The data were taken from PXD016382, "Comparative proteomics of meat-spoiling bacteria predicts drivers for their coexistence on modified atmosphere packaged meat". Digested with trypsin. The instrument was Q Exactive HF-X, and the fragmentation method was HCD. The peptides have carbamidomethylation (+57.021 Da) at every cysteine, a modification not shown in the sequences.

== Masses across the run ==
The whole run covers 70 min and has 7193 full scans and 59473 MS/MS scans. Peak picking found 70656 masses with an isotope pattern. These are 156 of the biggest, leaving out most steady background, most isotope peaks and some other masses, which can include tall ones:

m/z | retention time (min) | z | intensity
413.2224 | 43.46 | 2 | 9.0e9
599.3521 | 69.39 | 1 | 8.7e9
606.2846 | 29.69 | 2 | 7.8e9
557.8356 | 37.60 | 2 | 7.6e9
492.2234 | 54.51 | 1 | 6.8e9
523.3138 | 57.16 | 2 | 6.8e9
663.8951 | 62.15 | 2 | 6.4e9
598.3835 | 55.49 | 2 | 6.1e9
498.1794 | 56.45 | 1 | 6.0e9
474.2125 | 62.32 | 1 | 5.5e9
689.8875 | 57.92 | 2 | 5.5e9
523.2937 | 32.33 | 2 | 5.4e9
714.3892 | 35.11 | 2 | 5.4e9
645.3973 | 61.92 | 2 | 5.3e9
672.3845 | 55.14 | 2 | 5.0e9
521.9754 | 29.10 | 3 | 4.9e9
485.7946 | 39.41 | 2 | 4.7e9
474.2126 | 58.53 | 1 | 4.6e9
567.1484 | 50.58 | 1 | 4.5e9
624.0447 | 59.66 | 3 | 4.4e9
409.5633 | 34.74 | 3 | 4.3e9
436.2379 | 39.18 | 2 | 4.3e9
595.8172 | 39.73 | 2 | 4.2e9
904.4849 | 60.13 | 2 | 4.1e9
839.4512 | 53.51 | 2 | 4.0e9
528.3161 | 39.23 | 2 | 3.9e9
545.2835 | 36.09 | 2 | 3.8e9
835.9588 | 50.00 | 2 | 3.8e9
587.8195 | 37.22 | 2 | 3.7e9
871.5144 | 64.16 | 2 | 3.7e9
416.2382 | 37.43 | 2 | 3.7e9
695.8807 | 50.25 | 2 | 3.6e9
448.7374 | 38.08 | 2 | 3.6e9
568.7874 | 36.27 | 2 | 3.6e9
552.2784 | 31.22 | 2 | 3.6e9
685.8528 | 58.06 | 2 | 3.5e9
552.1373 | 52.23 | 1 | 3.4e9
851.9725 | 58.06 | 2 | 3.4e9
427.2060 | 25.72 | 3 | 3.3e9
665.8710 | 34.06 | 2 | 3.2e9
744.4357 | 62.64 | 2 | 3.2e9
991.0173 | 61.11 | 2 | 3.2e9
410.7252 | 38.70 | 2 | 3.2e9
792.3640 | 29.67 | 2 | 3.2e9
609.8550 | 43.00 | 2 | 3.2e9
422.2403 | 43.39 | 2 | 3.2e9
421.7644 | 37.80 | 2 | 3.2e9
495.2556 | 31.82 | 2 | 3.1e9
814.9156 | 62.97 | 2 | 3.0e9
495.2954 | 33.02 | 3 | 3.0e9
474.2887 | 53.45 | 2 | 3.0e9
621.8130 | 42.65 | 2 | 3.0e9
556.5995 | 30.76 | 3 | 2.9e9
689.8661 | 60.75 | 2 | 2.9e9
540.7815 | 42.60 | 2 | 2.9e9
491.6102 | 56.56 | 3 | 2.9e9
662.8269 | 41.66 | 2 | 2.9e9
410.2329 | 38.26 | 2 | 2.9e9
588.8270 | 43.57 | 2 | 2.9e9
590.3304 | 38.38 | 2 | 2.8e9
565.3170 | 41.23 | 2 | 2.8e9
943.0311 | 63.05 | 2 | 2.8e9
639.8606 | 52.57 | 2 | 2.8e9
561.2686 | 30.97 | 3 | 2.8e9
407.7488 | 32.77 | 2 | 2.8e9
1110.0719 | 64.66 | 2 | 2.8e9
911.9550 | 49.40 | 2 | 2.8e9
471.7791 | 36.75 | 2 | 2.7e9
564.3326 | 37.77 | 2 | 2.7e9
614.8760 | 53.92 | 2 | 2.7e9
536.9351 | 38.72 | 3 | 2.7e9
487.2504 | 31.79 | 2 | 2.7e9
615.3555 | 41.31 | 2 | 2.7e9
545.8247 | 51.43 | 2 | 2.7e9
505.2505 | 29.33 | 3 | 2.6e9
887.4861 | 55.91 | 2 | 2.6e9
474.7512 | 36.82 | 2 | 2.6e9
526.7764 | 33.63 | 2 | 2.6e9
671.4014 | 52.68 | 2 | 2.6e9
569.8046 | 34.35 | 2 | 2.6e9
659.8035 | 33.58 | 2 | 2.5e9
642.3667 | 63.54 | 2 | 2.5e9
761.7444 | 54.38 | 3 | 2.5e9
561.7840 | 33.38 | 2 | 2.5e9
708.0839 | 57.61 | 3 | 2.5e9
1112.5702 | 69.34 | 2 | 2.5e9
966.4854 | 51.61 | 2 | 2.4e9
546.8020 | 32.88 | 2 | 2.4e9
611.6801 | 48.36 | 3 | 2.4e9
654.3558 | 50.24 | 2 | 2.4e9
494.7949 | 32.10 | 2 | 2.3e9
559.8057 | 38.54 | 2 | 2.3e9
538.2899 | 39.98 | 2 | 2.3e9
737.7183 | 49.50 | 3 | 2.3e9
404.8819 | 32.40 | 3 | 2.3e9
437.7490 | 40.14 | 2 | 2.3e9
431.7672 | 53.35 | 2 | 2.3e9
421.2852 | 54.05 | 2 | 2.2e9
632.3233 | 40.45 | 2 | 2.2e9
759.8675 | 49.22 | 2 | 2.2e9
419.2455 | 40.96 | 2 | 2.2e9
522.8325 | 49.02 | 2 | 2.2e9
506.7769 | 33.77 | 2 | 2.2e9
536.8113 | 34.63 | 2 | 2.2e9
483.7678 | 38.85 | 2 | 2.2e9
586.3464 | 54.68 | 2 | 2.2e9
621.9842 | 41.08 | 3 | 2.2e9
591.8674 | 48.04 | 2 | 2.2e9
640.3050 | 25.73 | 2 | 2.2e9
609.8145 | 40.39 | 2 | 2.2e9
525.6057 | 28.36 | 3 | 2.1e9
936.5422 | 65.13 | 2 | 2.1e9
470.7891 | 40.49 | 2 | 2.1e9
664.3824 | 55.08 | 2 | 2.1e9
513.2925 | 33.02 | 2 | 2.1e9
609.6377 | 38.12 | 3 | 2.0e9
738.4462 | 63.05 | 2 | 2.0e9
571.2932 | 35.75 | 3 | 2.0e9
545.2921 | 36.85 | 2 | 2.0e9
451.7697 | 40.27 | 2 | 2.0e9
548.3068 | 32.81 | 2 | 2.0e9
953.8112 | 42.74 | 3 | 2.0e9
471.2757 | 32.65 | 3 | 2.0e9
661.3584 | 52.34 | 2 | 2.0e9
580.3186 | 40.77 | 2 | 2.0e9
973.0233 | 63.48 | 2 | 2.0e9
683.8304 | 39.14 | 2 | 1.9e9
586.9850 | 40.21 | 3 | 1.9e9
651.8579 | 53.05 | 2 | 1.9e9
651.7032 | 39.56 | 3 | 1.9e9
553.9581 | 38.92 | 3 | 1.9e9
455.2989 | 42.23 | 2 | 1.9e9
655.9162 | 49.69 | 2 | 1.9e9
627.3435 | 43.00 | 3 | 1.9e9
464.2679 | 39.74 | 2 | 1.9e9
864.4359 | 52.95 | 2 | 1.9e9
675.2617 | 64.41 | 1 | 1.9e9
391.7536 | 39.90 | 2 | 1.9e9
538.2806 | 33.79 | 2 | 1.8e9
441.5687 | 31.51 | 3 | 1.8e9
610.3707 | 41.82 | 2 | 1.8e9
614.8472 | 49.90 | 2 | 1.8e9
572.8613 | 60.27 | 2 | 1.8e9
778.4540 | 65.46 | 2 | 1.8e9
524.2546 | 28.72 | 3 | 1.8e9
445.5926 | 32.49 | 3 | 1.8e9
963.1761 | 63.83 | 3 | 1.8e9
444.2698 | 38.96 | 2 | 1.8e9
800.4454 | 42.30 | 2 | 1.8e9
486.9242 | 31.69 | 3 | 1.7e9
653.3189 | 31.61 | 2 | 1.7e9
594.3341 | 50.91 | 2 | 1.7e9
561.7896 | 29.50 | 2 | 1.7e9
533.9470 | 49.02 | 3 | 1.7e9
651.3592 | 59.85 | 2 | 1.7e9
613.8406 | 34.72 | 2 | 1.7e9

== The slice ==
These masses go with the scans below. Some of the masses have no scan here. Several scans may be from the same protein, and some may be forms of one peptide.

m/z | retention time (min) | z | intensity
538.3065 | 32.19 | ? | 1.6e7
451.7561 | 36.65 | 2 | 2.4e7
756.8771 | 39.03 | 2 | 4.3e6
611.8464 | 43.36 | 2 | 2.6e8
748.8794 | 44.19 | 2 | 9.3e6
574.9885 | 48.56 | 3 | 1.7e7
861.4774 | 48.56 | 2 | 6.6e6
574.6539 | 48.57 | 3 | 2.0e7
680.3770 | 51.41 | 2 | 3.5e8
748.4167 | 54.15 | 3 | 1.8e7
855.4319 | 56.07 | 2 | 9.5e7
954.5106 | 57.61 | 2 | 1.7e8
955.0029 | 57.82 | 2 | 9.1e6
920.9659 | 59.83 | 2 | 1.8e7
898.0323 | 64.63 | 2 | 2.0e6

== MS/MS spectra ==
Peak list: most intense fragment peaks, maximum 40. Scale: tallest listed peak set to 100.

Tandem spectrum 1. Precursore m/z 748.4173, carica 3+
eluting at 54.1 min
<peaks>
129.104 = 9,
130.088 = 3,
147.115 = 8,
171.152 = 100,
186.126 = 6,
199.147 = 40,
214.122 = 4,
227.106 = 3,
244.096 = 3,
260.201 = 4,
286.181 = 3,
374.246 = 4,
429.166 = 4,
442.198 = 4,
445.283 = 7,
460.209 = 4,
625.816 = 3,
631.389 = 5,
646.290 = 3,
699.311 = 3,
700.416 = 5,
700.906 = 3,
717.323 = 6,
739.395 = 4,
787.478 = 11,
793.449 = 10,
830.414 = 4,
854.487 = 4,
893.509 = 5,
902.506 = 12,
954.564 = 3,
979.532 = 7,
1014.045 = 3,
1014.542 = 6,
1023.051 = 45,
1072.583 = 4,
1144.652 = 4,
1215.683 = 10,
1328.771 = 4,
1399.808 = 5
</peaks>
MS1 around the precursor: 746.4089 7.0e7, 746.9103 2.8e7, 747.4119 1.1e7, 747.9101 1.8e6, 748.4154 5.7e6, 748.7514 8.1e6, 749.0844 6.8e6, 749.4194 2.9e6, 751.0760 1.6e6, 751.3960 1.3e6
Fragment annotation:
129.104 y1-H2O+
130.088 y1-NH3+
147.115 y1+
171.152 a2+
199.147 b2+
260.201 y2+
286.181 b3+
374.246 y3+
445.283 y4+
631.389 y6+
787.478 y8+
793.449 y15++
893.509 y17++
902.506 y9+
979.532 y19++
1014.045 y20-H2O++
1014.542 y20-NH3++
1023.051 y20++
1072.583 y21++
1144.652 y11+
1215.683 y12+
1328.771 y13+
1399.808 y14+
Call: VVSGDSLWAIANKN(+0.98)GVSVANLK, 99%

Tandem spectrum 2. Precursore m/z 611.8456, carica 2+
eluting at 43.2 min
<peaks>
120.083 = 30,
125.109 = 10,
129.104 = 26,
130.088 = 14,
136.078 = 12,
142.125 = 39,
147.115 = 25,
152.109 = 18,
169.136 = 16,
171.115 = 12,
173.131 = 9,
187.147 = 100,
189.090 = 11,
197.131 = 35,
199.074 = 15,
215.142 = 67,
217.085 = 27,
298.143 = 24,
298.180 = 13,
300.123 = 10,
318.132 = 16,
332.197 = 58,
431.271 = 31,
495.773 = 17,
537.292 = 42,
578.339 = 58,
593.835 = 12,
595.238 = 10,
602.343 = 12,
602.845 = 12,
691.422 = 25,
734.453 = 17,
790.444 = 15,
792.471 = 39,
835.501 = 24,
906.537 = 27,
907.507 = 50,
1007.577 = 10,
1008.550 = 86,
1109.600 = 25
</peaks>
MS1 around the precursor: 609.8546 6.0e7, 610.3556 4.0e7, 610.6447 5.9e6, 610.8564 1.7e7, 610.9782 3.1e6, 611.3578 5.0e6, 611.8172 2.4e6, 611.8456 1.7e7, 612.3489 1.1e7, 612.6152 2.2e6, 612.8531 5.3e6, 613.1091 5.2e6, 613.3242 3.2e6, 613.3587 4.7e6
Fragment annotation:
120.083 F immonium
129.104 y1-H2O+
130.088 y1-NH3+
147.115 y1+
187.147 a2+
189.090 TD-CO internal
197.131 b2-H2O+
199.074 TD-H2O internal
215.142 b2+
217.085 TD internal
298.180 b3-H2O+
300.123 TTD-H2O internal
318.132 TTD internal
332.197 y3+
431.271 y4+
495.773 y9-H2O++
578.339 y5+
602.845 precursor-H2O++
691.422 y6+
792.471 y7+
907.507 y8+
1008.550 y9+
1109.600 y10+
Call: LTTDTIFVGQK, 99%

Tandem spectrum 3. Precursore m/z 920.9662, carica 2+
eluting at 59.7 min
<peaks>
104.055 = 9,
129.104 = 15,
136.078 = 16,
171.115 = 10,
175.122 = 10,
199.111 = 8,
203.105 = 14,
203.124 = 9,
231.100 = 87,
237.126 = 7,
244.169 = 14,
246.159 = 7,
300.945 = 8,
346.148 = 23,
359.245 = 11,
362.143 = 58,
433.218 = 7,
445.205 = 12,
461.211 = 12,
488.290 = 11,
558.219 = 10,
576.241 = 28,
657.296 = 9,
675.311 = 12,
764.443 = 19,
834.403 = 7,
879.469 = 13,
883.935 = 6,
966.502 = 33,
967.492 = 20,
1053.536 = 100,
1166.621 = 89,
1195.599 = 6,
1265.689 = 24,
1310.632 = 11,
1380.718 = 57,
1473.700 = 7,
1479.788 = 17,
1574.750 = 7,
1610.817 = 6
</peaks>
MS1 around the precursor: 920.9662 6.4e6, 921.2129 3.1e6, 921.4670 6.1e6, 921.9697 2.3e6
Fragment annotation:
104.055 M immonium
136.078 Y immonium
175.122 y1+
203.105 a2+
231.100 b2+
246.159 y2+
346.148 MVD internal
359.245 y3+
362.143 b3+
433.218 a4+
461.211 b4+
488.290 y4+
576.241 b5+
657.296 b6-H2O+
675.311 b6+
764.443 y6+
879.469 y7+
966.502 y8+
1053.536 y9+
1166.621 y10+
1265.689 y11+
1380.718 y12+
1479.788 y13+
1610.817 y14+
Call: TEMVDVLSSDYIELAR, 99%

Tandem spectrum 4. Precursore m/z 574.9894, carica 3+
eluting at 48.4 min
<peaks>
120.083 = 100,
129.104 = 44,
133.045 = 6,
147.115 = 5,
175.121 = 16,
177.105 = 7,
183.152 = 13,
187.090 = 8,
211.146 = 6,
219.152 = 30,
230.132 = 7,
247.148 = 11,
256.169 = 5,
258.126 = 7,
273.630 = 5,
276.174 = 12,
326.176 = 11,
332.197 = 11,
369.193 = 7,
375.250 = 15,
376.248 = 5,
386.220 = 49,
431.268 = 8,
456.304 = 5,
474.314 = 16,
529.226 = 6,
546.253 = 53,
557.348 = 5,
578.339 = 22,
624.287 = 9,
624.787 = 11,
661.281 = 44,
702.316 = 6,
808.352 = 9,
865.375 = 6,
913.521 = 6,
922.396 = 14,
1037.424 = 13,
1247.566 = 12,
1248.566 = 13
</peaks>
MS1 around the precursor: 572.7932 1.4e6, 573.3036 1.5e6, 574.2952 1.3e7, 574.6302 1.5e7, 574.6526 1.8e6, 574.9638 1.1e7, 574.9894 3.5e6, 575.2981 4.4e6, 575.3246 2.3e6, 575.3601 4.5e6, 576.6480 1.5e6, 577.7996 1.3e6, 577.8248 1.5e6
Fragment annotation:
120.083 F immonium
129.104 y1-H2O+
147.115 y1+
230.132 a2+
258.126 b2+
332.197 y3+
431.268 y4+
578.339 y5+
Call: AWNKLTTDTIFVGQK selected as M+1, 85%; or anything else, 15%

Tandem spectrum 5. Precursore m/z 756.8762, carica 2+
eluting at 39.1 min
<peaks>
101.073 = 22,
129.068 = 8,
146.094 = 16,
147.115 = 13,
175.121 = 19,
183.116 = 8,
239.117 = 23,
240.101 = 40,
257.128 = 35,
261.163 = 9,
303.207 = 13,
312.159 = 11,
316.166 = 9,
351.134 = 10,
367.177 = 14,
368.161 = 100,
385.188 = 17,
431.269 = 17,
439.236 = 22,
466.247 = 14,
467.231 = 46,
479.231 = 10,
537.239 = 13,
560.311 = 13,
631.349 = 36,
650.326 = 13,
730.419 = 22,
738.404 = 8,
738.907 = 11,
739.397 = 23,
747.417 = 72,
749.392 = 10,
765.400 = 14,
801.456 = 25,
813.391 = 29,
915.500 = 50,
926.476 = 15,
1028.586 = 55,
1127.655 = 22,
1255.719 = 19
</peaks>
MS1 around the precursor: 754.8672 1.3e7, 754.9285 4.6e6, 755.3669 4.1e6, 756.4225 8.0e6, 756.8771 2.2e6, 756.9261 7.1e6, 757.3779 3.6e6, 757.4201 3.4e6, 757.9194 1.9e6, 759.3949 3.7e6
Fragment annotation:
101.073 Q immonium
147.115 y1+
183.116 b2-H2O+
312.159 b3-H2O+
537.239 y4+
650.326 y5+
749.392 y6-CH4SO+
813.391 y6+
926.476 y7+
Call: LSEEQIYIM(+15.99)NEK, 90%
Probable co-eluting peptide: QQQVLNAVAEQGVK, 2+, precursor 756.42. Ions: b2+ 257.128, y3+ 303.207, b3+ 385.188, y4+ 431.269, y5+ 560.311, y6+ 631.349, y7+ 730.419, y8+ 801.456, y9+ 915.500, y10+ 1028.586, y11+ 1127.655, y12+ 1255.719

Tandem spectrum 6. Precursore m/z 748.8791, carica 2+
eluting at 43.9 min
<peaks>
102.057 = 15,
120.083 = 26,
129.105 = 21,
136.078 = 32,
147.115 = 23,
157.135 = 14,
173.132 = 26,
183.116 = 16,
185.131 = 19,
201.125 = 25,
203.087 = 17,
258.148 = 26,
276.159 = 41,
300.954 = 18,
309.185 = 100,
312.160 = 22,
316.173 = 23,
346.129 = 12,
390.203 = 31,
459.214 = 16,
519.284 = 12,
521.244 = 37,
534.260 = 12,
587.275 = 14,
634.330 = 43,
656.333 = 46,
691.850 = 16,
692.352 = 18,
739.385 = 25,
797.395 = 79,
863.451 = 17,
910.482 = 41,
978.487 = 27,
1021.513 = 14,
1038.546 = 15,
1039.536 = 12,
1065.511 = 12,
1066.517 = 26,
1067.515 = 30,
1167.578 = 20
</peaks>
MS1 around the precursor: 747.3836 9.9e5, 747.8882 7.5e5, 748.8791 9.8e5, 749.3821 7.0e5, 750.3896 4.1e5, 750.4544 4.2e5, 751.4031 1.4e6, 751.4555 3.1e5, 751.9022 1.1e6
Relative to scan 5, the neutral mass is about 15.99 Da lighter. Shared peaks include scan 5's y1+. Moved by the same mass: scan 5's y4+ to 521.244, y5+ to 634.330, y6+ to 797.395, y7+ to 910.482.
Fragment annotation:
102.057 E immonium
129.105 y1-H2O+
136.078 Y immonium
147.115 y1+
173.132 a2+
183.116 b2-H2O+
201.125 b2+
258.148 y2-H2O+
276.159 y2+
312.160 b3-H2O+
346.129 SEE internal
390.203 y3+
459.214 b4+
521.244 y4+
534.260 EQIY internal
587.275 b5+
634.330 y5+
797.395 y6+
910.482 y7+
1021.513 y8-NH3+
1038.546 y8+
1167.578 y9+
Call: LSEEQIYIMNEK, 99%

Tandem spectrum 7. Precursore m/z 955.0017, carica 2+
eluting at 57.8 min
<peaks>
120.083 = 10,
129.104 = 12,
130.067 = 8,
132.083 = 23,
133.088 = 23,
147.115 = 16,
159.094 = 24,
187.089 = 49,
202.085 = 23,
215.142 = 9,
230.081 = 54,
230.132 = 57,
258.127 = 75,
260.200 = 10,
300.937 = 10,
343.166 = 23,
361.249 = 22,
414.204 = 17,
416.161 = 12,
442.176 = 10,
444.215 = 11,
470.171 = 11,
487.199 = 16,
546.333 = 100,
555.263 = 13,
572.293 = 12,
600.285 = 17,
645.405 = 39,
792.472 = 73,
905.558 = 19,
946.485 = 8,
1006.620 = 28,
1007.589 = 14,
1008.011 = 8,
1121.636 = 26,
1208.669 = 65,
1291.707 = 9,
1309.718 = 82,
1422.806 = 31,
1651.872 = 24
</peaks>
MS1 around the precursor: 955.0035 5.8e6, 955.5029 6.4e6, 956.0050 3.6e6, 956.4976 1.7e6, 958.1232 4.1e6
Fragment annotation:
120.083 F immonium
129.104 y1-H2O+
147.115 y1+
159.094 W immonium
202.085 N(+0.98)N-CO internal
215.142 LT internal
230.081 N(+0.98)N internal
230.132 a2+
258.127 b2+
260.200 y2+
343.166 N(+0.98)NL internal
361.249 y3+
416.161 WN(+0.98)N internal
444.215 N(+0.98)NLT internal
470.171 b4-NH3+
487.199 b4+
546.333 y5+
572.293 a5+
600.285 b5+
645.405 y6+
792.472 y7+
905.558 y8+
946.485 precursor-NH3++
1121.636 y10+
1208.669 y11+
1291.707 y12-H2O+
1309.718 y12+
1422.806 y13+
1651.872 y15+
Call: AWN(+0.98)NLTSDTIFVGQTLK, 55%; or AWNN(+0.98)LTSDTIFVGQTLK, 40%
Localization is not certain.

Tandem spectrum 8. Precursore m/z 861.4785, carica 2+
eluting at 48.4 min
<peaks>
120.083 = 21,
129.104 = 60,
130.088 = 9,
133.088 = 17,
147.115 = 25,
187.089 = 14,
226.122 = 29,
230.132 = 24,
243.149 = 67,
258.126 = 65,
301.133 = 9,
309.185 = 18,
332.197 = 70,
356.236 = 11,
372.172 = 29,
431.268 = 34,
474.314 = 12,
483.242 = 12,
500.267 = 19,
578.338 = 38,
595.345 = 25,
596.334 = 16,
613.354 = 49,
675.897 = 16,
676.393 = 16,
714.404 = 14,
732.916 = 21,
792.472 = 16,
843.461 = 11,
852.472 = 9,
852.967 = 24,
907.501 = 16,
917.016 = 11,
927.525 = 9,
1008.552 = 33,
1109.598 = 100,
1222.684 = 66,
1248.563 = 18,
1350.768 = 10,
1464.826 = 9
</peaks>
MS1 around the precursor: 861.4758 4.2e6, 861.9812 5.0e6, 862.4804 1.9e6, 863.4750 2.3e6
Relative to scan 2, the neutral mass is about 499.27 Da heavier. Shared peaks include scan 2's y1+, y3+, y4+, y5+, y7+, y8+, y9+ and y10+. Moved by the same mass: that scan's b2+ to 714.404 (b6+ here).
Fragment annotation:
120.083 F immonium
129.104 y1-H2O+
130.088 y1-NH3+
147.115 y1+
230.132 a2+
243.149 NK internal
258.126 b2+
301.133 WN internal
332.197 y3+
356.236 NKL internal
372.172 b3+
431.268 y4+
483.242 b4-NH3+
500.267 b4+
578.338 y5+
595.345 b5-H2O+
613.354 b5+
675.897 y12++
676.393 y12++ isotope
714.404 b6+
732.916 y13++
792.472 y7+
852.472 precursor-H2O++
852.967 precursor-NH3++
907.501 y8+
1008.552 y9+
1109.598 y10+
1222.684 y11+
1464.826 y13+
Call: AWNKLTTDTIFVGQK, 99%

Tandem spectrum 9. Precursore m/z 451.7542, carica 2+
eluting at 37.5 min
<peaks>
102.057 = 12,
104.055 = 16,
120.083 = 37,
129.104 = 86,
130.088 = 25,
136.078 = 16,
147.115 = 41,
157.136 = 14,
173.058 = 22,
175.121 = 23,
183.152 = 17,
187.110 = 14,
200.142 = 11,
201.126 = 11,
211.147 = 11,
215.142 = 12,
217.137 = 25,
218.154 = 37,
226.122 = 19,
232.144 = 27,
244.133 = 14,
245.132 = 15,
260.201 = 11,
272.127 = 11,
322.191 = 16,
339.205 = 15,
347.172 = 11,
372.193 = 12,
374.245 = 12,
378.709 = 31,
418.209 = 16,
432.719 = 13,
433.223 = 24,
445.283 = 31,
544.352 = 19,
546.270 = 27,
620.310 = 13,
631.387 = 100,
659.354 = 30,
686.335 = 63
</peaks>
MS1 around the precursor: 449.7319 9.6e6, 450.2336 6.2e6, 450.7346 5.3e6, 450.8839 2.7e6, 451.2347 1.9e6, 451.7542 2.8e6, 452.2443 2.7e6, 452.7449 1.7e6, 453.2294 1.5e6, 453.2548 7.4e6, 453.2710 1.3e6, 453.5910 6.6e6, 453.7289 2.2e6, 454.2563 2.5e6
Relative to scan 1, this peptide measures about 1340.74 Da lighter. Shared peaks include that scan's y1+, y2+, y3+, y4+ and y6+.
Fragment annotation:
129.104 y1-H2O+
130.088 y1-NH3+
147.115 y1+
173.058 b2+
244.133 a3+
260.201 y2+
272.127 b3+
372.193 SVAN internal
374.245 y3+
445.283 y4+
544.352 y5+
631.387 y6+
Call: N(+0.98)GVSVANLK, 98%

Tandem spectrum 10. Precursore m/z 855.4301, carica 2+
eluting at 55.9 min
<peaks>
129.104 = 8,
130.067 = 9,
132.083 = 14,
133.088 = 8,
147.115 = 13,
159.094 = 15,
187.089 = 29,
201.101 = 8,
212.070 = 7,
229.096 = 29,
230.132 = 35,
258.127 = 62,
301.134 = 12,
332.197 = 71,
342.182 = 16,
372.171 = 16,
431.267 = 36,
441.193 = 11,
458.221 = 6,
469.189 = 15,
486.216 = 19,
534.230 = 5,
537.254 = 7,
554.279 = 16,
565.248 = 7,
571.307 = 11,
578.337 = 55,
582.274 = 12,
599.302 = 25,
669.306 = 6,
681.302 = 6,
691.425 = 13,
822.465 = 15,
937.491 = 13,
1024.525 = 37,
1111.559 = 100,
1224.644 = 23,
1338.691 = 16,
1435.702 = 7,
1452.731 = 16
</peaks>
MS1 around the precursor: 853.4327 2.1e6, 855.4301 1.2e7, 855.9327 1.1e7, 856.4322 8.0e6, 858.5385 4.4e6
Fragment annotation:
129.104 y1-H2O+
147.115 y1+
159.094 W immonium
201.101 NN-CO internal
229.096 NN internal
230.132 a2+
258.127 b2+
301.134 WN internal
332.197 y3+
342.182 NNL internal
372.171 b3+
431.267 y4+
458.221 a4+
469.189 b4-NH3+
486.216 b4+
571.307 a5+
578.337 y5+
582.274 b5-NH3+
599.302 b5+
669.306 b6-NH3+
691.425 y6+
822.465 y7+
937.491 y8+
1024.525 y9+
1111.559 y10+
1224.644 y11+
1338.691 y12+
1435.702 y13-NH3+
1452.731 y13+
Call: AWNNLSSDMIFVGQK, 99%

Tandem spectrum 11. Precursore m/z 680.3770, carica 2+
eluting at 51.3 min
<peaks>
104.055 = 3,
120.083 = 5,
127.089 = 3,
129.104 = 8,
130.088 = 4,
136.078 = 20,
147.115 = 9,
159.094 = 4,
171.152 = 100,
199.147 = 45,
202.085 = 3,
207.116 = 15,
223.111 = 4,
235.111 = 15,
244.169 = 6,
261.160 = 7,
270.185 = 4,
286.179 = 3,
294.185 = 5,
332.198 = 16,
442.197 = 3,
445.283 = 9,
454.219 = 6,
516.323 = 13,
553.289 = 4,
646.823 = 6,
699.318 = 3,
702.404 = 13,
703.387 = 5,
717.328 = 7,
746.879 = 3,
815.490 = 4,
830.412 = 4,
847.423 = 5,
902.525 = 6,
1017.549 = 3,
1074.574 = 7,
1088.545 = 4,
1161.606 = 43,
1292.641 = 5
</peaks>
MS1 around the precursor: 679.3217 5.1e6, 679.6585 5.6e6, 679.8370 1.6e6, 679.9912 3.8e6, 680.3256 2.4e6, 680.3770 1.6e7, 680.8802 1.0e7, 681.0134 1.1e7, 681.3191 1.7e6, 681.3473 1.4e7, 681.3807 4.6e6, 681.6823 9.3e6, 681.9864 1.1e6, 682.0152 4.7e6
Relative to scan 1, the neutral mass is about 883.49 Da lighter. The peaks in common include that scan's b2+, b3+ and y1+. Moved by the same mass: that scan's y11+ to 261.160 (y2+ here), y12+ to 332.198 (y3+ here), y13+ to 445.283 (y4+ here), y14+ to 516.323 (y5+ here).
Fragment annotation:
129.104 y1-H2O+
130.088 y1-NH3+
147.115 y1+
159.094 W immonium
171.152 a2+
199.147 b2+
261.160 y2+
286.179 b3+
332.198 y3+
445.283 y4+
516.323 y5+
702.404 y6+
815.490 y7+
902.525 y8+
1017.549 y9+
1074.574 y10+
1161.606 y11+
Call: VVSGDSLWAIANK, 99%

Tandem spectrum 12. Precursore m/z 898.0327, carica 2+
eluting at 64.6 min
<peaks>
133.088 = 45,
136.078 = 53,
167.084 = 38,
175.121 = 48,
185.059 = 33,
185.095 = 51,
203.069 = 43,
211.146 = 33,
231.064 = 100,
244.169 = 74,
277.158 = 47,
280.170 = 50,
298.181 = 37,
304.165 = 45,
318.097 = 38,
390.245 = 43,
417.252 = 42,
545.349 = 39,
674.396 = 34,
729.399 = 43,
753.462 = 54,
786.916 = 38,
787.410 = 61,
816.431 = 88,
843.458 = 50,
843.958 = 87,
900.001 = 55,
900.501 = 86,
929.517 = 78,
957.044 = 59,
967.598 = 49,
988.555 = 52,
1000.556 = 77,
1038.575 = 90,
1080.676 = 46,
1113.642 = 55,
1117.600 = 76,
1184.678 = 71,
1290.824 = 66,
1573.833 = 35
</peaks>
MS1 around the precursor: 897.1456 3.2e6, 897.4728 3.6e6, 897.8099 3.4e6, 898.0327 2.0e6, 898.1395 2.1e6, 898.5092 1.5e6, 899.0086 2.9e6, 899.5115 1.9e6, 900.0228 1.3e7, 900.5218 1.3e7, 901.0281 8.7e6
Fragment annotation:
175.121 y1+
280.170 ISP-H2O internal
298.181 ISP internal
729.399 y7+
816.431 y8+
929.517 y9+
1000.556 y10+
1113.642 y11+
1184.678 y12+
Call: SVLPTIALAISPLADSAR, 90%

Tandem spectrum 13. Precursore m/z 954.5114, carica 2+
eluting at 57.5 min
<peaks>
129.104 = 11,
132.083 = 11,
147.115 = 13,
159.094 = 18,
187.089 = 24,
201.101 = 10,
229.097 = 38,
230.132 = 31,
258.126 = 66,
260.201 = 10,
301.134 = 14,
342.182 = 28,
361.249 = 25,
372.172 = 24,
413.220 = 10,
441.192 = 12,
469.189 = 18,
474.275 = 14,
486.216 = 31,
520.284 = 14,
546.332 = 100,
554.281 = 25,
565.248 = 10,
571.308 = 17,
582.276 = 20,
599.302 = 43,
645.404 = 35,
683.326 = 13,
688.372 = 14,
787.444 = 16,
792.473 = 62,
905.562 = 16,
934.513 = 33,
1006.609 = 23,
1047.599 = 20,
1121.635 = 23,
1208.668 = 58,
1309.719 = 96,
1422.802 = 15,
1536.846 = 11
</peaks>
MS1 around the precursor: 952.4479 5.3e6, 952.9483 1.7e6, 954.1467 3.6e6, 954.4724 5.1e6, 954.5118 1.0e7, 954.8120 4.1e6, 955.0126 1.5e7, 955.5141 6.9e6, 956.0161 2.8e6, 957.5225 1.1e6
Fragment annotation:
129.104 y1-H2O+
147.115 y1+
159.094 W immonium
201.101 NN-CO internal
229.097 NN internal
230.132 a2+
258.126 b2+
260.201 y2+
301.134 WN internal
342.182 NNL internal
361.249 y3+
372.172 b3+
469.189 b4-NH3+
486.216 b4+
546.332 y5+
571.308 a5+
582.276 b5-NH3+
599.302 b5+
645.404 y6+
683.326 b6-NH3+
792.473 y7+
905.562 y8+
1006.609 y9+
1121.635 y10+
1208.668 y11+
1309.719 y12+
1422.802 y13+
1536.846 y14+
Call: AWNNLTSDTIFVGQTLK, 99%

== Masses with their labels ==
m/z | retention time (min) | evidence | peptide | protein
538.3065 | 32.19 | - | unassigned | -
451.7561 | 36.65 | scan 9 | N(+0.98)GVSVANLK | Peptidoglycan hydrolase (A0AAW8RCK6)
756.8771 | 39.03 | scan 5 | LSEEQIYIM(+15.99)NEK | ABC transporter permease (A0A2R7ZZY5)
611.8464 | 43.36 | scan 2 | LTTDTIFVGQK | Peptidoglycan hydrolase (A0AAW8RCK6)
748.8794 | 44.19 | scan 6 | LSEEQIYIMNEK | ABC transporter permease (A0A2R7ZZY5)
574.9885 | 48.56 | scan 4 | AWNKLTTDTIFVGQK selected as M+1 | Peptidoglycan hydrolase (A0AAW8RCK6)
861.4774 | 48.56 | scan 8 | AWNKLTTDTIFVGQK | Peptidoglycan hydrolase (A0AAW8RCK6)
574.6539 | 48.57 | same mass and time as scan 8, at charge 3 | AWNKLTTDTIFVGQK | Peptidoglycan hydrolase (A0AAW8RCK6)
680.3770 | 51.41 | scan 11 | VVSGDSLWAIANK | Peptidoglycan hydrolase (A0AAW8RCK6)
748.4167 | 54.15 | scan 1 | VVSGDSLWAIANKN(+0.98)GVSVANLK | Peptidoglycan hydrolase (A0AAW8RCK6)
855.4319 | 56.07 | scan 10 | AWNNLSSDMIFVGQK | Peptidoglycan hydrolase (A0AAW8RCK6)
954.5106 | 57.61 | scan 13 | AWNNLTSDTIFVGQTLK | Peptidoglycan hydrolase (A0AAW8RCK6)
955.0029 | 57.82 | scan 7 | AWN(+0.98)NLTSDTIFVGQTLK (site uncertain) | Peptidoglycan hydrolase (A0AAW8RCK6)
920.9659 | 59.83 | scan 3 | TEMVDVLSSDYIELAR | ABC transporter permease (A0A2R7ZZY5)
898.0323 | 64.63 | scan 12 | SVLPTIALAISPLADSAR | ABC transporter permease (A0A2R7ZZY5)

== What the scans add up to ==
- Scans 1, 2, 4, 7, 8, 9, 10, 11 and 13: 7 peptides of Peptidoglycan hydrolase (MX635_13425, A0AAW8RCK6). These scans cover residues 446-469, 504-525, 530-540, 666-680 and 728-744 of its 746 residues.
- Scans 3, 5, 6 and 12: 3 peptides of ABC transporter permease (CKN69_08175, A0A2R7ZZY5). These scans cover residues 44-55, 176-193 and 197-212 of its 314 residues.